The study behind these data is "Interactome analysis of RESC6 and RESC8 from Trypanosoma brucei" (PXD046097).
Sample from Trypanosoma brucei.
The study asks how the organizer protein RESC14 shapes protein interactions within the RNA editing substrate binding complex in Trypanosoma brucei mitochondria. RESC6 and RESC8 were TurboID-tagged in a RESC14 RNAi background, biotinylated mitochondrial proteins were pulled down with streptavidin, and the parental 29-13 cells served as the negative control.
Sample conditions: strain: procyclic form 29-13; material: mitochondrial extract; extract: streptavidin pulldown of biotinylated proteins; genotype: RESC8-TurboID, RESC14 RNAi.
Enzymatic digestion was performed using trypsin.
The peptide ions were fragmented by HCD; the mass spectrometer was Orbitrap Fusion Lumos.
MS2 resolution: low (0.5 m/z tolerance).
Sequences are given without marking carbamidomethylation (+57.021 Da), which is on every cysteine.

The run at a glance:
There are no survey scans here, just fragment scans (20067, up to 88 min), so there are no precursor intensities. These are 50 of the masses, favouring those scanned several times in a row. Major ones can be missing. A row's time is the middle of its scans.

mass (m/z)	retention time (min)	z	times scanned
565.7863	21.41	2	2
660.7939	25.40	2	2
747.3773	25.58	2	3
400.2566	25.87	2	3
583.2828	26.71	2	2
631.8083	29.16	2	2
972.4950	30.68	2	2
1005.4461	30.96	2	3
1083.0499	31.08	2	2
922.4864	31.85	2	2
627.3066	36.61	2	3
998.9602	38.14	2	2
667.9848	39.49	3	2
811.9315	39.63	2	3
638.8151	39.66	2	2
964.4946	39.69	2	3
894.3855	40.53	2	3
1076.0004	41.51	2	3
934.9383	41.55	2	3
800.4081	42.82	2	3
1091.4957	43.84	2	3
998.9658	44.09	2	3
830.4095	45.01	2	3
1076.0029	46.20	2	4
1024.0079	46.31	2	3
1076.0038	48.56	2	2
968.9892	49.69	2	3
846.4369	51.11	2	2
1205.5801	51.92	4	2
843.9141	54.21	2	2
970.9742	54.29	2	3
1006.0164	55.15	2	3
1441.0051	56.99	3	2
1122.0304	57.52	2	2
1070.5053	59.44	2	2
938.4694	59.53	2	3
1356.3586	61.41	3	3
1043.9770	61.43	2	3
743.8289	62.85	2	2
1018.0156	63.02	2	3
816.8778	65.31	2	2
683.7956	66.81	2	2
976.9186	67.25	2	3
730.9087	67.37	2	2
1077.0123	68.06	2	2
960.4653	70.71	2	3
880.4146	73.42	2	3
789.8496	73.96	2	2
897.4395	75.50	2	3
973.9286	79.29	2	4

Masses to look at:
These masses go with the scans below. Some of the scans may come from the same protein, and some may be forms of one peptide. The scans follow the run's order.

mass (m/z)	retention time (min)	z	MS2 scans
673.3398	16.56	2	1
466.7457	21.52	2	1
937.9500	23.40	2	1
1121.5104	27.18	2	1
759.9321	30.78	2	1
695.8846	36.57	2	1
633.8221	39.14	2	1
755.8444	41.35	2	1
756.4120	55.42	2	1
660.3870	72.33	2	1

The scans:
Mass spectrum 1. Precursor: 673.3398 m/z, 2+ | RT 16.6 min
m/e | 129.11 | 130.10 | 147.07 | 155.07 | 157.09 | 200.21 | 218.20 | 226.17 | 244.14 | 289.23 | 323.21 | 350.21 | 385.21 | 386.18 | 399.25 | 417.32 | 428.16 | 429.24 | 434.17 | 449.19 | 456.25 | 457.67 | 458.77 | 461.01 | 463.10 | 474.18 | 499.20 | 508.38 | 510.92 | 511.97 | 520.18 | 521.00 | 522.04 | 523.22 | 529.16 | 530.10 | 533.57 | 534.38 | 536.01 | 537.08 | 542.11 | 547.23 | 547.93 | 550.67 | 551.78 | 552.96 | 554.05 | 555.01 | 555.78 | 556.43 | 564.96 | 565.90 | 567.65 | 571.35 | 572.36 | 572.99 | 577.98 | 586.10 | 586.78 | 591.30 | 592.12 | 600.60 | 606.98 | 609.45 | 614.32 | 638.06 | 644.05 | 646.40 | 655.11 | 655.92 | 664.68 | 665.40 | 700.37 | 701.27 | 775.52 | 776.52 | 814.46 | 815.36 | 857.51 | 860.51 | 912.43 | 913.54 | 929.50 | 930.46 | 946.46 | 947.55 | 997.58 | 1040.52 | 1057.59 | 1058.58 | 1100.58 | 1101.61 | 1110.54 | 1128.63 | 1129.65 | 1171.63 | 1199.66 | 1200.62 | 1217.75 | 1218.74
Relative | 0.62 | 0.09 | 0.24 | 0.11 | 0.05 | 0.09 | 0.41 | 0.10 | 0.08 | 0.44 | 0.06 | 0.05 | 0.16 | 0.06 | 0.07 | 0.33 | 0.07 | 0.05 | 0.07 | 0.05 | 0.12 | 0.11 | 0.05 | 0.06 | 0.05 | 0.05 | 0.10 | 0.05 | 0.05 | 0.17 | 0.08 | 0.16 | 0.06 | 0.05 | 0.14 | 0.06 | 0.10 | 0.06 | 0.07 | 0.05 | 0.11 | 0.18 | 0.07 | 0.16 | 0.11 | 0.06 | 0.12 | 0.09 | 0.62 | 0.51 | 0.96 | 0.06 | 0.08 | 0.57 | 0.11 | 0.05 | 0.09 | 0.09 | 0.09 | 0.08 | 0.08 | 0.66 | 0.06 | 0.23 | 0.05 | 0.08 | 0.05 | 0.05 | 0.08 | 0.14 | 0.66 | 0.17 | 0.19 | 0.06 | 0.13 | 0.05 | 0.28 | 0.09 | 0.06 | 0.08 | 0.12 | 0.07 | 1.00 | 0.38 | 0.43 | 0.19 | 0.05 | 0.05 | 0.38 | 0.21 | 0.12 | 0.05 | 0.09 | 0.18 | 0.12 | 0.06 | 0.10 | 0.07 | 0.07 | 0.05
Interpreted peaks: 147.07: y1, 218.20: y2, 289.23: y3, 417.32: y4, 646.40: y6, 775.52: y7, 385.21: b3, 456.25: b4, 571.35: b5, 700.37: b6, 814.46: b7, 929.50: b8, 1057.59: b9, 1128.63: b10, 564.96: b10^2, 1199.66: b11, 600.60: b11^2, 200.21: y2-H2O, 912.43: b8-NH3, 1040.52: b9-NH3, 1110.54: b10-H2O, 1100.58: a10, 129.11: a1 or y1-H2O, 664.68: parent-H2O^2, 572.36: b5+i, 701.27: b6+i, 776.52: y7+i, 815.36: b7+i, 913.54: b8-NH3+i, 930.46: b8+i, 1058.58: b9+i, 1129.65: b10+i, 1200.62: b11+i
Best hit: RVEADENDKAAK
How sure: 0.99

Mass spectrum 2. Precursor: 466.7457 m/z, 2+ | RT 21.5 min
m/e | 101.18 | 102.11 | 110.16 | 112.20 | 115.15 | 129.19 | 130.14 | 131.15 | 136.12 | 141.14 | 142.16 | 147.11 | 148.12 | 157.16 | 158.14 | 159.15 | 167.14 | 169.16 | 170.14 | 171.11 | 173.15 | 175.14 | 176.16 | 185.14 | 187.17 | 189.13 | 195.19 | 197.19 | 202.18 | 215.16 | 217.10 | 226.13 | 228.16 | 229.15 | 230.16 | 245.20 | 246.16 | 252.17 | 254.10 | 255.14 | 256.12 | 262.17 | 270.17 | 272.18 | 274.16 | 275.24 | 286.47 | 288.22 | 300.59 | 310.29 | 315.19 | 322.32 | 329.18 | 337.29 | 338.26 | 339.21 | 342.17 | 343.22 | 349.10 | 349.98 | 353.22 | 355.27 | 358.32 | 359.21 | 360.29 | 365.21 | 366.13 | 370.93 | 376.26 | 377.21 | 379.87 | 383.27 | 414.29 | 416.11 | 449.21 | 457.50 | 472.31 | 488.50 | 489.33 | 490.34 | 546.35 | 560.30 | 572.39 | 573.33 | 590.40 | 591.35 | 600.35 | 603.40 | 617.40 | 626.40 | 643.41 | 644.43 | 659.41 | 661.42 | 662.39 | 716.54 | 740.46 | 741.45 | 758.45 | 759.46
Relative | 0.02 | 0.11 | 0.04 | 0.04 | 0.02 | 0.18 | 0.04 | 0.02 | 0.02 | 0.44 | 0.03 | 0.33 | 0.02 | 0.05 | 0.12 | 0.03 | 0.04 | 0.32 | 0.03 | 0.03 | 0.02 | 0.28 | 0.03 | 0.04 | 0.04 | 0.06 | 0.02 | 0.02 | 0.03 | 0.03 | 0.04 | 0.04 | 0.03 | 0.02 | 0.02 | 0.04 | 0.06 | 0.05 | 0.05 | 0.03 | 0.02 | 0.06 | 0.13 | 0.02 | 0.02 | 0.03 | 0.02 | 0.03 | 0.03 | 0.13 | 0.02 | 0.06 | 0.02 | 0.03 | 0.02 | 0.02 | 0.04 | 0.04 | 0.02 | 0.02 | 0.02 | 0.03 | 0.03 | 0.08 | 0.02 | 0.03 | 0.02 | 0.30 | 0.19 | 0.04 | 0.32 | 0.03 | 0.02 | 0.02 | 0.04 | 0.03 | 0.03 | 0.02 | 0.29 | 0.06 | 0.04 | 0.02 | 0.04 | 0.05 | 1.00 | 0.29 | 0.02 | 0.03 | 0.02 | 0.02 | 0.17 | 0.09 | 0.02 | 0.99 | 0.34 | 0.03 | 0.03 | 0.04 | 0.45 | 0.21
Interpreted peaks: 175.14: y1, 246.16: y2, 359.21: y3, 560.30: y6, 617.40: y7, 217.10: b2, 758.45: b9, 158.14: y1-NH3, 355.27: b4-H2O, 740.46: b9-H2O, 189.13: a2, 288.22: a3, 489.33: a6, 360.29: y3+i, 759.46: b9+i
Best hit: SEVGGSGLAR
How sure: 0.90

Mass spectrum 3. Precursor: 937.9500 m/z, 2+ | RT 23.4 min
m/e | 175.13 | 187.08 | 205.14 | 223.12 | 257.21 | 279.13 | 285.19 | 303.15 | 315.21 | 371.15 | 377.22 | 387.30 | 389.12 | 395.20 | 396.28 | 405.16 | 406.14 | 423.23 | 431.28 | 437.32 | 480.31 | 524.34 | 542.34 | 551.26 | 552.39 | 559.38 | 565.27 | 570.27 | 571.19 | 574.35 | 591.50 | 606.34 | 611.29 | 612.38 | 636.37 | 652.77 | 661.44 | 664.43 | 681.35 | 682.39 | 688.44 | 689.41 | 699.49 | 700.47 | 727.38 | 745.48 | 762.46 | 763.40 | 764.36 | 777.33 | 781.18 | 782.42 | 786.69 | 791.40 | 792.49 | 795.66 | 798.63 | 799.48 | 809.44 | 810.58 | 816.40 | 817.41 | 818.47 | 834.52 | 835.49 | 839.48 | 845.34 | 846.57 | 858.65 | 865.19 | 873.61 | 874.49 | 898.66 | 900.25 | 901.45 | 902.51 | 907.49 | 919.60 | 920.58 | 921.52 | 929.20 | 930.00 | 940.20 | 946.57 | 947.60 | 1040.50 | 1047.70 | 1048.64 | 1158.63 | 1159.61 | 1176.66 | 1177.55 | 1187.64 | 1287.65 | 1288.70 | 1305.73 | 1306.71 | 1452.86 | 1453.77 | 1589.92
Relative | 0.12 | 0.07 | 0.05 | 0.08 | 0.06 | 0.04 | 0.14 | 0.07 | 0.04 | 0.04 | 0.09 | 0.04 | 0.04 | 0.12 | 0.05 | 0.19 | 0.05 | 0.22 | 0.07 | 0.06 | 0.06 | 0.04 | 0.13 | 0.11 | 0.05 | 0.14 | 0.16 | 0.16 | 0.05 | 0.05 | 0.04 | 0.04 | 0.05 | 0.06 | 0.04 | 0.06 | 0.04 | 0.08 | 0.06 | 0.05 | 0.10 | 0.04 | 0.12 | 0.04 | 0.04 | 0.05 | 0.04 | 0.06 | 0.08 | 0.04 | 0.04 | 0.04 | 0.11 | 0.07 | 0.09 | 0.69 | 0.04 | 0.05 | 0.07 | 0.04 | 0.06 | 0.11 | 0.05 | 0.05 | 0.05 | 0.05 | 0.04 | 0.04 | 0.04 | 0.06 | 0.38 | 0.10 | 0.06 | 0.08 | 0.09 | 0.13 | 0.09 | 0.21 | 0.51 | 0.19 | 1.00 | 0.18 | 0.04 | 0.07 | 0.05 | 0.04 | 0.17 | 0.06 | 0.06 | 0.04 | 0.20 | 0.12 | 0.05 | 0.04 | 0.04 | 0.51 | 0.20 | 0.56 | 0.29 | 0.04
Interpreted peaks: 175.13: y1, 303.15: y2, 431.28: y3, 559.38: y4, 688.44: y5, 817.41: y6, 946.57: y7, 1047.70: y8, 524.34: y8^2, 1176.66: y9, 1305.73: y10, 1452.86: y11, 1589.92: y12, 795.66: y12^2, 873.61: y14^2, 187.08: b2, 423.23: b4, 570.27: b5, 699.49: b6, 1187.64: b10, 285.19: y2-H2O, 799.48: y6-H2O, 1158.63: y9-H2O, 1287.65: y10-H2O, 405.16: b4-H2O, 681.35: b6-H2O, 1040.50: b9-H2O, 395.20: a4, 901.45: a8, 542.34: a5 or y4-NH3, 929.20: parent-H2O^2, 406.14: b4-H2O+i, 571.19: b5+i, 689.41: y5+i, 700.47: b6+i, 818.47: y6+i, 947.60: y7+i, 1048.64: y8+i, 1177.55: y9+i, 1306.71: y10+i, 1453.77: y11+i
Best hit: EGVHFEETEEEKKQR
How sure: 0.99

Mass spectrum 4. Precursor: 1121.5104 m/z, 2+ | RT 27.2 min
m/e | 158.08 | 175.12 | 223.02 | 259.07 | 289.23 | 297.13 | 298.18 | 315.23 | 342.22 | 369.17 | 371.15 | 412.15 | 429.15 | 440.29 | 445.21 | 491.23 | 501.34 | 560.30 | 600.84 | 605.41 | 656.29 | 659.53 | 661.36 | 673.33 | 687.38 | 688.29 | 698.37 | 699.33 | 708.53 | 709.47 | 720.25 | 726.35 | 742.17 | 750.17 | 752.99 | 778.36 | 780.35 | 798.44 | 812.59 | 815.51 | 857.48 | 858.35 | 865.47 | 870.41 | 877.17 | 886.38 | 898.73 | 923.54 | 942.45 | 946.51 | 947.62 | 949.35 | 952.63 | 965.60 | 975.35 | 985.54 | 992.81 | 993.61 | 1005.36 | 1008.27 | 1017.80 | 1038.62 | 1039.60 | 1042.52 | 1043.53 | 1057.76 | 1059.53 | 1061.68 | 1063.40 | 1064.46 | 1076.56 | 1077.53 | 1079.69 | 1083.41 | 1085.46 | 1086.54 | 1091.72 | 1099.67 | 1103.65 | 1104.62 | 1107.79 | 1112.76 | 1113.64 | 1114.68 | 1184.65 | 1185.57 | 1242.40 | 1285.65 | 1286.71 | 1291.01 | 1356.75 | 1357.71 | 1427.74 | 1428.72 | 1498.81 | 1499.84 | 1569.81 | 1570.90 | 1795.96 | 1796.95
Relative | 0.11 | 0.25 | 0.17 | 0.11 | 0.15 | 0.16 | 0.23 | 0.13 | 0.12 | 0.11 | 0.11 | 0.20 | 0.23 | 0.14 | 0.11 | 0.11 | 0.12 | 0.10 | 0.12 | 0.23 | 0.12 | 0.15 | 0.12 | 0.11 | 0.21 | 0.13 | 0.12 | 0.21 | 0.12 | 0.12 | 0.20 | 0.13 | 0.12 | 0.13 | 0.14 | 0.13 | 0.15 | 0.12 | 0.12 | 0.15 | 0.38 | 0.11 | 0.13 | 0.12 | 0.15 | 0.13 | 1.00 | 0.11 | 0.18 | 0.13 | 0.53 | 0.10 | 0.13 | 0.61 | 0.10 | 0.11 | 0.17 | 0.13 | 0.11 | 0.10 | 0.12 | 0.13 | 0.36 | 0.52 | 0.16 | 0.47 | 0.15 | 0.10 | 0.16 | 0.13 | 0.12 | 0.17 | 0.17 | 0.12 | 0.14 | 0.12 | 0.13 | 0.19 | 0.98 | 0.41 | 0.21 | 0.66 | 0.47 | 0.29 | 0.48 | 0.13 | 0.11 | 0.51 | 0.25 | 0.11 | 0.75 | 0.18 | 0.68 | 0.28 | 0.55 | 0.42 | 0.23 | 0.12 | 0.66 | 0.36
Interpreted peaks: 175.12: y1, 289.23: y3, 491.23: y5, 605.41: y6, 857.48: y8, 985.54: y9, 1042.52: y10, 1113.64: y11, 1184.65: y12, 1285.65: y13, 1356.75: y14, 1427.74: y15, 1498.81: y16, 750.17: y16^2, 1569.81: y17, 1795.96: y19, 898.73: y19^2, 992.81: y21^2, 259.07: b3, 673.33: b7, 815.51: b9, 886.38: b10, 342.22: b4-H2O, 656.29: b7-NH3, 726.35: b8-H2O, 798.44: b9-NH3, 1112.76: parent-H2O^2, 858.35: y8+i, 1043.53: y10+i, 1114.68: y11+i, 1185.57: y12+i, 1286.71: y13+i, 1357.71: y14+i, 1428.72: y15+i, 1499.84: y16+i, 1570.90: y17+i, 1796.95: y19+i
Best hit: SGNTSPEAAAATAAGQHDNTTGGR
How sure: 0.99

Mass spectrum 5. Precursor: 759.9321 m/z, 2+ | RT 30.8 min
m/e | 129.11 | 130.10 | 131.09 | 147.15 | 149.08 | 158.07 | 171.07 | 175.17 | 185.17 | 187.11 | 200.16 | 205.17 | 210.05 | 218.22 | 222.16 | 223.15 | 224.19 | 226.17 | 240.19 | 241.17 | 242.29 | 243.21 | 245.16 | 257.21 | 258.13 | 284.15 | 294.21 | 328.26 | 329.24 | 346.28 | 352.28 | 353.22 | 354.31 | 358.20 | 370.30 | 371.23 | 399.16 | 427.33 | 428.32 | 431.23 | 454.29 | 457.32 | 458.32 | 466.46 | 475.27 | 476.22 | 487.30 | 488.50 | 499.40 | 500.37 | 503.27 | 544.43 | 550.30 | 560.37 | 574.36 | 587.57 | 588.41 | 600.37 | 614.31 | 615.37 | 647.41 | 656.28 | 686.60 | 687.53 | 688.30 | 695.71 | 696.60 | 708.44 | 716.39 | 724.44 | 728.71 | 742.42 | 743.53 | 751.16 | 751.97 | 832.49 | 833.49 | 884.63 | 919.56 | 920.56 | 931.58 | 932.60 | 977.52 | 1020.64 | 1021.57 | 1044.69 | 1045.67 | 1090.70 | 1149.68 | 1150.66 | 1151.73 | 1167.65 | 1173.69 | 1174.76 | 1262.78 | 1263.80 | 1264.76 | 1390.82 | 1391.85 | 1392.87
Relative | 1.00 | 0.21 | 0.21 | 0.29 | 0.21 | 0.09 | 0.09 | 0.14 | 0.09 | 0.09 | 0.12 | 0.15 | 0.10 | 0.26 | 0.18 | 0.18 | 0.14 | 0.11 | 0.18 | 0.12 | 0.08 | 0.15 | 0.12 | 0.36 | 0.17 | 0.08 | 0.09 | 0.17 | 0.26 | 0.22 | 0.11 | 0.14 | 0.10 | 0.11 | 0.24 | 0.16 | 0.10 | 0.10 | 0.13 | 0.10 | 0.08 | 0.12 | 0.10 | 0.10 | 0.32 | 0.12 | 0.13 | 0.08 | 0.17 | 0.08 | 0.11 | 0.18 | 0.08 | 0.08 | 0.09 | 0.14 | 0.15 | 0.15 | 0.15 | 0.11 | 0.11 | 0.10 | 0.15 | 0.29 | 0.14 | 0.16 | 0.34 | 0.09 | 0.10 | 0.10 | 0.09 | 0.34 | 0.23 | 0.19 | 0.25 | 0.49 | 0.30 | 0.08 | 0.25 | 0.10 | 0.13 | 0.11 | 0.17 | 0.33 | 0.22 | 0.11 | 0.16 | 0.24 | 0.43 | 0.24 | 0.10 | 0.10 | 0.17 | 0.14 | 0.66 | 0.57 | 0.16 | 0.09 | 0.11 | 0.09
Interpreted peaks: 147.15: y1, 218.22: y2, 346.28: y3, 475.27: y4, 588.41: y5, 832.49: y7, 919.56: y8, 1020.64: y9, 1149.68: y10, 1262.78: y11, 1390.82: y12, 257.21: b2, 370.30: b3, 499.40: b4, 600.37: b5, 687.53: b6, 931.58: b8, 1044.69: b9, 1173.69: b10, 129.11: y1-H2O, 200.16: y2-H2O, 328.26: y3-H2O, 329.24: y3-NH3, 457.32: y4-H2O, 240.19: b2-NH3, 352.28: b3-H2O, 353.22: b3-NH3, 751.16: parent-H2O^2, 476.22: y4+i, 833.49: y7+i, 920.56: y8+i, 1021.57: y9+i, 1150.66: y10+i, 1174.76: b10+i, 1263.80: y11+i
Best hit: KKLETSPFIEQAK
How sure: 0.99

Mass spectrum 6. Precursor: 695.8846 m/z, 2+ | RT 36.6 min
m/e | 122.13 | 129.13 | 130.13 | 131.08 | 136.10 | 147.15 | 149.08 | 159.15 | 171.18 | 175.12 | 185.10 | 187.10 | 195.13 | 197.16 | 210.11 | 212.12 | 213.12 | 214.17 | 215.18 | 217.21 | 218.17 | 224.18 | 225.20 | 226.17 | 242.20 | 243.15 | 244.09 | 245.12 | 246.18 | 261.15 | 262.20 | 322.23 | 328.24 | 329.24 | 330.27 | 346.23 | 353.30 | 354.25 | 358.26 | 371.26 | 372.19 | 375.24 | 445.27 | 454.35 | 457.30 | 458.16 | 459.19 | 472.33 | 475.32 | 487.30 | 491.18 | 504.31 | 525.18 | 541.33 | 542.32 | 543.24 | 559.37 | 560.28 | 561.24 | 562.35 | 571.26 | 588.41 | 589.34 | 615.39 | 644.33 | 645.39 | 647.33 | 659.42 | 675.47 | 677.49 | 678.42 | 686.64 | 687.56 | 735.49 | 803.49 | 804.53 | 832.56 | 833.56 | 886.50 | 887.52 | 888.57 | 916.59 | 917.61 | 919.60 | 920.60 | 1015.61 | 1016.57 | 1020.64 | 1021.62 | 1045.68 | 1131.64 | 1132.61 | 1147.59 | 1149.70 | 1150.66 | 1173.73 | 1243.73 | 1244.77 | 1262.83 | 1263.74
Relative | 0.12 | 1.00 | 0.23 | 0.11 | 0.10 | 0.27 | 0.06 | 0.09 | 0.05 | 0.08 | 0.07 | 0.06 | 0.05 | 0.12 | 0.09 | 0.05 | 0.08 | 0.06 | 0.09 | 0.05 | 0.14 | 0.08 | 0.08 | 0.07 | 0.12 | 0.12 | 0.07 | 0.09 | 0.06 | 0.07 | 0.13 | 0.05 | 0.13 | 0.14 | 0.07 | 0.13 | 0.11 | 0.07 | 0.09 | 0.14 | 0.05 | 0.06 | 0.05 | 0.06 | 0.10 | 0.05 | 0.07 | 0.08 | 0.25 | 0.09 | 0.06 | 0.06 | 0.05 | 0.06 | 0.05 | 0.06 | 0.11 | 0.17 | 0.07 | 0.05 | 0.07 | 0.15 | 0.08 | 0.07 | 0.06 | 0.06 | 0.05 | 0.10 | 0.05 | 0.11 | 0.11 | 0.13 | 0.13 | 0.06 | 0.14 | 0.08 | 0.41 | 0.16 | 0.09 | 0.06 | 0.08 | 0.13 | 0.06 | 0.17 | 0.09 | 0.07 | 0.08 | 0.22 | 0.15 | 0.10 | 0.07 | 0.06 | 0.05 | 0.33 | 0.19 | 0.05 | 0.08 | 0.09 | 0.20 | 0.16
Compared with scan 5, this peptide measures about 128.10 Da lighter. Shared peaks include scan 5's y3, y4, y5, y7, y8, y9, y10 and y11. Shifted by that mass: scan 5's b3 to 242.20 (b2 here), b4 to 371.26 (b3 here), b5 to 472.33 (b4 here), b6 to 559.37 (b5 here), b8 to 803.49 (b7 here).
Interpreted peaks: 147.15: y1, 218.17: y2, 346.23: y3, 475.32: y4, 588.41: y5, 735.49: y6, 832.56: y7, 919.60: y8, 1020.64: y9, 1149.70: y10, 1262.83: y11, 242.20: b2, 371.26: b3, 472.33: b4, 559.37: b5, 803.49: b7, 916.59: b8, 1045.68: b9, 1173.73: b10, 1244.77: b11, 129.13: y1-H2O, 328.24: y3-H2O, 329.24: y3-NH3, 457.30: y4-H2O, 1131.64: y10-H2O, 224.18: b2-H2O, 225.20: b2-NH3, 353.30: b3-H2O, 454.35: b4-H2O, 541.33: b5-H2O, 888.57: a8, 372.19: b3+i, 804.53: b7+i, 833.56: y7+i, 917.61: b8+i, 920.60: y8+i, 1021.62: y9+i, 1150.66: y10+i, 1263.74: y11+i
Best hit: KLETSPFIEQAK
How sure: 0.99

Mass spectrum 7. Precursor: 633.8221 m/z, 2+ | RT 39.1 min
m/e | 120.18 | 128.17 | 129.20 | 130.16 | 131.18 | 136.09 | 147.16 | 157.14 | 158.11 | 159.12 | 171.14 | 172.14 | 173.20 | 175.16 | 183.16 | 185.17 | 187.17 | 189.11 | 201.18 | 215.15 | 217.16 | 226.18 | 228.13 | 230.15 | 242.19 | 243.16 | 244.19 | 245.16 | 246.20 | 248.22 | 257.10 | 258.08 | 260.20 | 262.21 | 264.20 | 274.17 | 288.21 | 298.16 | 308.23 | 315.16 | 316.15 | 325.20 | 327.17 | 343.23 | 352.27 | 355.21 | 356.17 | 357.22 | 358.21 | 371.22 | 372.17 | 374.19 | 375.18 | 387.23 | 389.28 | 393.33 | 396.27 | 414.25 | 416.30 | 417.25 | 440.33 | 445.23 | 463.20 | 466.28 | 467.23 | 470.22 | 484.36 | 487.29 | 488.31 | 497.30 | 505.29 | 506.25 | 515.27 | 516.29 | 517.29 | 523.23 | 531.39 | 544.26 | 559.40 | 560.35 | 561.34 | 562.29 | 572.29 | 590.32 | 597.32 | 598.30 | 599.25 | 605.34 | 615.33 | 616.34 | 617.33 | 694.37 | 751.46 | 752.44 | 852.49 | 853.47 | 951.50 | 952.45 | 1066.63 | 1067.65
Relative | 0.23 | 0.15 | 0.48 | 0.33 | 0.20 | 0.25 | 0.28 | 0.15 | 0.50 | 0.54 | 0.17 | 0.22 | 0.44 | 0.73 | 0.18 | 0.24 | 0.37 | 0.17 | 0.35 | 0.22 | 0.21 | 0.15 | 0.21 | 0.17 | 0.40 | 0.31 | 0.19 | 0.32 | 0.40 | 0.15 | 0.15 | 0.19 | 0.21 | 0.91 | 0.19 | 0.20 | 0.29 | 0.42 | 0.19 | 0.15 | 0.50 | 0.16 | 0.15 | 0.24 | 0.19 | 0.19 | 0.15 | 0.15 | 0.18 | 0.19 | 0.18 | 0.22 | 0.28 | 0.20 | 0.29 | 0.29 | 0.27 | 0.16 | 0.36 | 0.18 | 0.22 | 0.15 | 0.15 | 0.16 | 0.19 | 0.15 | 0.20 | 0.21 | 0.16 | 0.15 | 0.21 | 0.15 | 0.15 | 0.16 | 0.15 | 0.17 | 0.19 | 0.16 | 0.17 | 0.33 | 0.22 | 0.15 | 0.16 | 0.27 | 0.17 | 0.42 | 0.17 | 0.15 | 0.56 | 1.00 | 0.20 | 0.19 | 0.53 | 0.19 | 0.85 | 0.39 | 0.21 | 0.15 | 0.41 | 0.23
Interpreted peaks: 175.16: y1, 416.30: y4, 531.39: y5, 694.37: y6, 751.46: y7, 852.49: y8, 951.50: y9, 1066.63: y10, 201.18: b2, 316.15: b3, 516.29: b5, 157.14: y1-H2O, 215.15: y2-NH3, 183.16: b2-H2O, 298.16: b3-H2O, 173.20: a2, 288.21: a3, 387.23: a4, 136.09: imm(Y), 752.44: y7+i, 853.47: y8+i, 952.45: y9+i, 1067.65: y10+i
Best hit: VTDVTGYDALGR
How sure: 0.99

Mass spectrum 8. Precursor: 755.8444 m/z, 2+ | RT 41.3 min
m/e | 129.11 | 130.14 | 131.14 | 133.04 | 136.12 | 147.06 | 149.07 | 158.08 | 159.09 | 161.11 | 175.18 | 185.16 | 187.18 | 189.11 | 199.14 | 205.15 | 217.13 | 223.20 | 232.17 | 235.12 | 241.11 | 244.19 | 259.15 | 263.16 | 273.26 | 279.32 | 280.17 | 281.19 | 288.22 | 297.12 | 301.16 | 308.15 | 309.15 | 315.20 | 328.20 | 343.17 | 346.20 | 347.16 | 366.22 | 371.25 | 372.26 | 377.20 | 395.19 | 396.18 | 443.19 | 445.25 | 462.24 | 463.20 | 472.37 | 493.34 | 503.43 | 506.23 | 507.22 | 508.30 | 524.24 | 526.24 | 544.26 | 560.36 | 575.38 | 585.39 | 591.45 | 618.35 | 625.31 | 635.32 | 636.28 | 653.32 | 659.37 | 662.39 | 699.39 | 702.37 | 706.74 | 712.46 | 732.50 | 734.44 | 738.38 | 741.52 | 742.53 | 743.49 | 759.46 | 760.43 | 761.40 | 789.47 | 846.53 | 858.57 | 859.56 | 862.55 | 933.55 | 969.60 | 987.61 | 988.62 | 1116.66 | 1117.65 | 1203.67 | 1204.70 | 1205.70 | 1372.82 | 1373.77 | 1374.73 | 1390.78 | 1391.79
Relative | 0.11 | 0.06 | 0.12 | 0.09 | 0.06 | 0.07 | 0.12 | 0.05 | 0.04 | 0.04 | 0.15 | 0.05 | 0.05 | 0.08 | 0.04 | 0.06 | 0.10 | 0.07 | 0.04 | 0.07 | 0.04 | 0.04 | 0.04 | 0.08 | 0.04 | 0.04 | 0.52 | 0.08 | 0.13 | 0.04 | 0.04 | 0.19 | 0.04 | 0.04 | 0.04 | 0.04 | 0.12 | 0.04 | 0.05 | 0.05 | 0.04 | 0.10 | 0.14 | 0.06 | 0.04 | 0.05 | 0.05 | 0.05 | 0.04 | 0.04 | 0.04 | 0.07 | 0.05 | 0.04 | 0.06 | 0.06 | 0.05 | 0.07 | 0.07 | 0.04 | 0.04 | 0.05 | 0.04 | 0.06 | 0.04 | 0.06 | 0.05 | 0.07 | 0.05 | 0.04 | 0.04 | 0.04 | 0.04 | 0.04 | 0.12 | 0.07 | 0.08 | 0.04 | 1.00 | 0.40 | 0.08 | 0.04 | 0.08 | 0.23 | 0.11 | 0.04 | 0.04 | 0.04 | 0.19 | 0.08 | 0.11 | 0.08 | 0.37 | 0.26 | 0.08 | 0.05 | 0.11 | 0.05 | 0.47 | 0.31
Interpreted peaks: 175.18: y1, 288.22: y2, 575.38: y5, 662.39: y6, 759.46: y7, 858.57: y8, 987.61: y9, 1116.66: y10, 1203.67: y11, 308.15: b2, 395.19: b3, 524.24: b4, 653.32: b5, 741.52: y7-H2O, 969.60: y9-H2O, 377.20: b3-H2O, 506.23: b4-H2O, 635.32: b5-H2O, 133.04: a1, 280.17: a2, 625.31: a5, 760.43: y7+i, 859.56: y8+i, 988.62: y9+i, 1117.65: y10+i, 1204.70: y11+i
Best hit: CFSEEVPSGTELR
How sure: 0.90

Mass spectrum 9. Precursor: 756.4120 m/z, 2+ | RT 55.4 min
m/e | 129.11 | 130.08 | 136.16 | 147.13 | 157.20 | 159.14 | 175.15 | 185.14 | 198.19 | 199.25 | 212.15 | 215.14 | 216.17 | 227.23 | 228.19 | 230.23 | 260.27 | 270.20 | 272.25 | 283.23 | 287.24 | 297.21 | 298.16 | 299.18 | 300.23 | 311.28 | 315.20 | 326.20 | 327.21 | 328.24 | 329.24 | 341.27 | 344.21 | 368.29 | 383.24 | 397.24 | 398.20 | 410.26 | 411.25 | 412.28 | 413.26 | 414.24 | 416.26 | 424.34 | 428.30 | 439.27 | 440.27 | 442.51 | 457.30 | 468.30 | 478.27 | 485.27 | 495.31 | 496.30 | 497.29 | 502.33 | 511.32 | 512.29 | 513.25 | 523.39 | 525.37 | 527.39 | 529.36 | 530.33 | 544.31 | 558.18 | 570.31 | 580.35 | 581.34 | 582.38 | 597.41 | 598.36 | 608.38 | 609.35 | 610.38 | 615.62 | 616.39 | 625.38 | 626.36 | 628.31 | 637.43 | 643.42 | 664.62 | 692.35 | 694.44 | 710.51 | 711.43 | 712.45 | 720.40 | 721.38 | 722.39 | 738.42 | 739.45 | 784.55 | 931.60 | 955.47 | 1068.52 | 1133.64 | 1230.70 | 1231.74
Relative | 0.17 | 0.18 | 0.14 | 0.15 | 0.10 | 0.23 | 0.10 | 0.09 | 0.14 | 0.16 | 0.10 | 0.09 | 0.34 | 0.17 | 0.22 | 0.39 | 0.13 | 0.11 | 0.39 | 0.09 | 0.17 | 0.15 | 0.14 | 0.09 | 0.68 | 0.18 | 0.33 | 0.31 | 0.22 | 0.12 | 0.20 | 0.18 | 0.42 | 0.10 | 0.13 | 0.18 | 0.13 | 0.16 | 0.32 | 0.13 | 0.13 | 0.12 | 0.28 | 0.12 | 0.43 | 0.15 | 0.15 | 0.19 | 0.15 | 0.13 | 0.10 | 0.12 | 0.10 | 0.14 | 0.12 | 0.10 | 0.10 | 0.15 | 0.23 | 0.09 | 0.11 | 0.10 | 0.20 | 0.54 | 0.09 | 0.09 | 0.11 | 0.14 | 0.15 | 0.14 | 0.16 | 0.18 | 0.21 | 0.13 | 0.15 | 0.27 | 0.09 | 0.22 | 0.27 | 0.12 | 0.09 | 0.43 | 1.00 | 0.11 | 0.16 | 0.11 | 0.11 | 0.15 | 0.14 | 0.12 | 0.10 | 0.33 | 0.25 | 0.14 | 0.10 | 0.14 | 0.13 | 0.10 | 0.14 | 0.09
Interpreted peaks: 147.13: y1, 260.27: y2, 784.55: y7, 931.60: y8, 1133.64: y10, 1230.70: y11, 664.62: y12^2, 185.14: b2, 581.34: b6, 1068.52: b10, 129.11: y1-H2O, 130.08: y1-NH3, 157.20: a2, 1231.74: y11+i
Best hit: ALPPSDFPENALLK
How sure: 0.90

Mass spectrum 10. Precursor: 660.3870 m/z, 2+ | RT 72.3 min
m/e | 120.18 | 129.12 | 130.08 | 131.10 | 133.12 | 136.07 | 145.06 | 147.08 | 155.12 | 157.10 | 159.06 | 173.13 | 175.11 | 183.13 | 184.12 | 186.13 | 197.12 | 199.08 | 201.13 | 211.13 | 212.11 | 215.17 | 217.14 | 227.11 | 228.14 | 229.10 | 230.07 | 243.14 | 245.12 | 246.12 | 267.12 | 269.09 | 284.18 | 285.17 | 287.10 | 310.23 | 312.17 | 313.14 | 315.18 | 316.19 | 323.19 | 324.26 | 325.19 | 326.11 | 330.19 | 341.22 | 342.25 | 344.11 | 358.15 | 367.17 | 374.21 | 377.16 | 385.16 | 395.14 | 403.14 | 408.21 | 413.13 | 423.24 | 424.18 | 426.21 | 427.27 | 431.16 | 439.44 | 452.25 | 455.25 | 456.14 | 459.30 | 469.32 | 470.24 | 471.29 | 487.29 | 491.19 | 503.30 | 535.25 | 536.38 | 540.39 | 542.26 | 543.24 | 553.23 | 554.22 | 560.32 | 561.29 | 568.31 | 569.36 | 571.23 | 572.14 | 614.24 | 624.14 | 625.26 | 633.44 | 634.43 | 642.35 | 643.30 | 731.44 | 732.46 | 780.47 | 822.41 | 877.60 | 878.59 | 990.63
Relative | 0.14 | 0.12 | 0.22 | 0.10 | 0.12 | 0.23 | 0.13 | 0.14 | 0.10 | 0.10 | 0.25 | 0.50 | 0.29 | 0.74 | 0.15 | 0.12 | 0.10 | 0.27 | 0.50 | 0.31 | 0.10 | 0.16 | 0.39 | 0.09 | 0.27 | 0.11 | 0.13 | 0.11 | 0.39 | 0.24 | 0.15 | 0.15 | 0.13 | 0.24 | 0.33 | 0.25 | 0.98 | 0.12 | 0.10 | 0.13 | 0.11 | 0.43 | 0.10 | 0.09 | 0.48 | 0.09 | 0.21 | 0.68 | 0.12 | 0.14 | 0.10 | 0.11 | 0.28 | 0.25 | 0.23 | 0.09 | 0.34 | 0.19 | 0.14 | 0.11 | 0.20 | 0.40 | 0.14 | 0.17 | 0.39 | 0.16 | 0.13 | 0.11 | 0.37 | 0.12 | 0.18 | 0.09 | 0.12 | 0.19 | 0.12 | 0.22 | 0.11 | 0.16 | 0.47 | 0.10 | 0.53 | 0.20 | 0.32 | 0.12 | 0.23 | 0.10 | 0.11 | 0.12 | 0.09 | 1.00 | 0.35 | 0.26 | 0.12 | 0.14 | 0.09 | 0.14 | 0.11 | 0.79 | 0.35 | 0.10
Interpreted peaks: 147.08: y1, 310.23: y2, 423.24: y3, 633.44: y5, 780.47: y6, 877.60: y7, 990.63: y8, 560.32: y9^2, 201.13: b2, 330.19: b3, 540.39: b5, 129.12: y1-H2O, 183.13: b2-H2O, 312.17: b3-H2O, 173.13: a2, 120.18: imm(F), 136.07: imm(Y), 634.43: y5+i, 878.59: y7+i
Best hit: LSELPFPLLYK
How sure: 0.99

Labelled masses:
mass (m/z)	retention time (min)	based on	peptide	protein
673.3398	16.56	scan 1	RVEADENDKAAK	HSP83
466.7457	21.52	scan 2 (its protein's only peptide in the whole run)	SEVGGSGLAR	Tb04.3M17.770 (rests on one peptide)
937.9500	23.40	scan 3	EGVHFEETEEEKKQR	HSP83
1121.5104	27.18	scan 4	SGNTSPEAAAATAAGQHDNTTGGR	Tb07.21H15.310
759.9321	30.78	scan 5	KKLETSPFIEQAK	a variant or close relative of HSP83
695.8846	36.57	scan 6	KLETSPFIEQAK	a variant or close relative of HSP83
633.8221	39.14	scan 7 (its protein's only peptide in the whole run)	VTDVTGYDALGR	Tb07.5F10.130 (rests on one peptide)
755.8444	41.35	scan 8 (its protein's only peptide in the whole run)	CFSEEVPSGTELR	Cytosolic coat protein, putative (Q38CZ1) (rests on one peptide)
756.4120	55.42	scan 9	ALPPSDFPENALLK	Tb07.21H15.310
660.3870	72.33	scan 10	LSELPFPLLYK	REH2 DRSM domain-containing protein (Q4FKH6)

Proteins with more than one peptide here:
- Scans 1, 3, 5 and 6: 4 peptides of Heat shock protein 83 (HSP83, P12861) or of its close relatives.
- Scans 4 and 9: 2 peptides of Mitochondrial glycoprotein-like protein (Tb07.21H15.310, Q57XS8). These scans cover residues 92-105 and 276-299 of its 372 residues.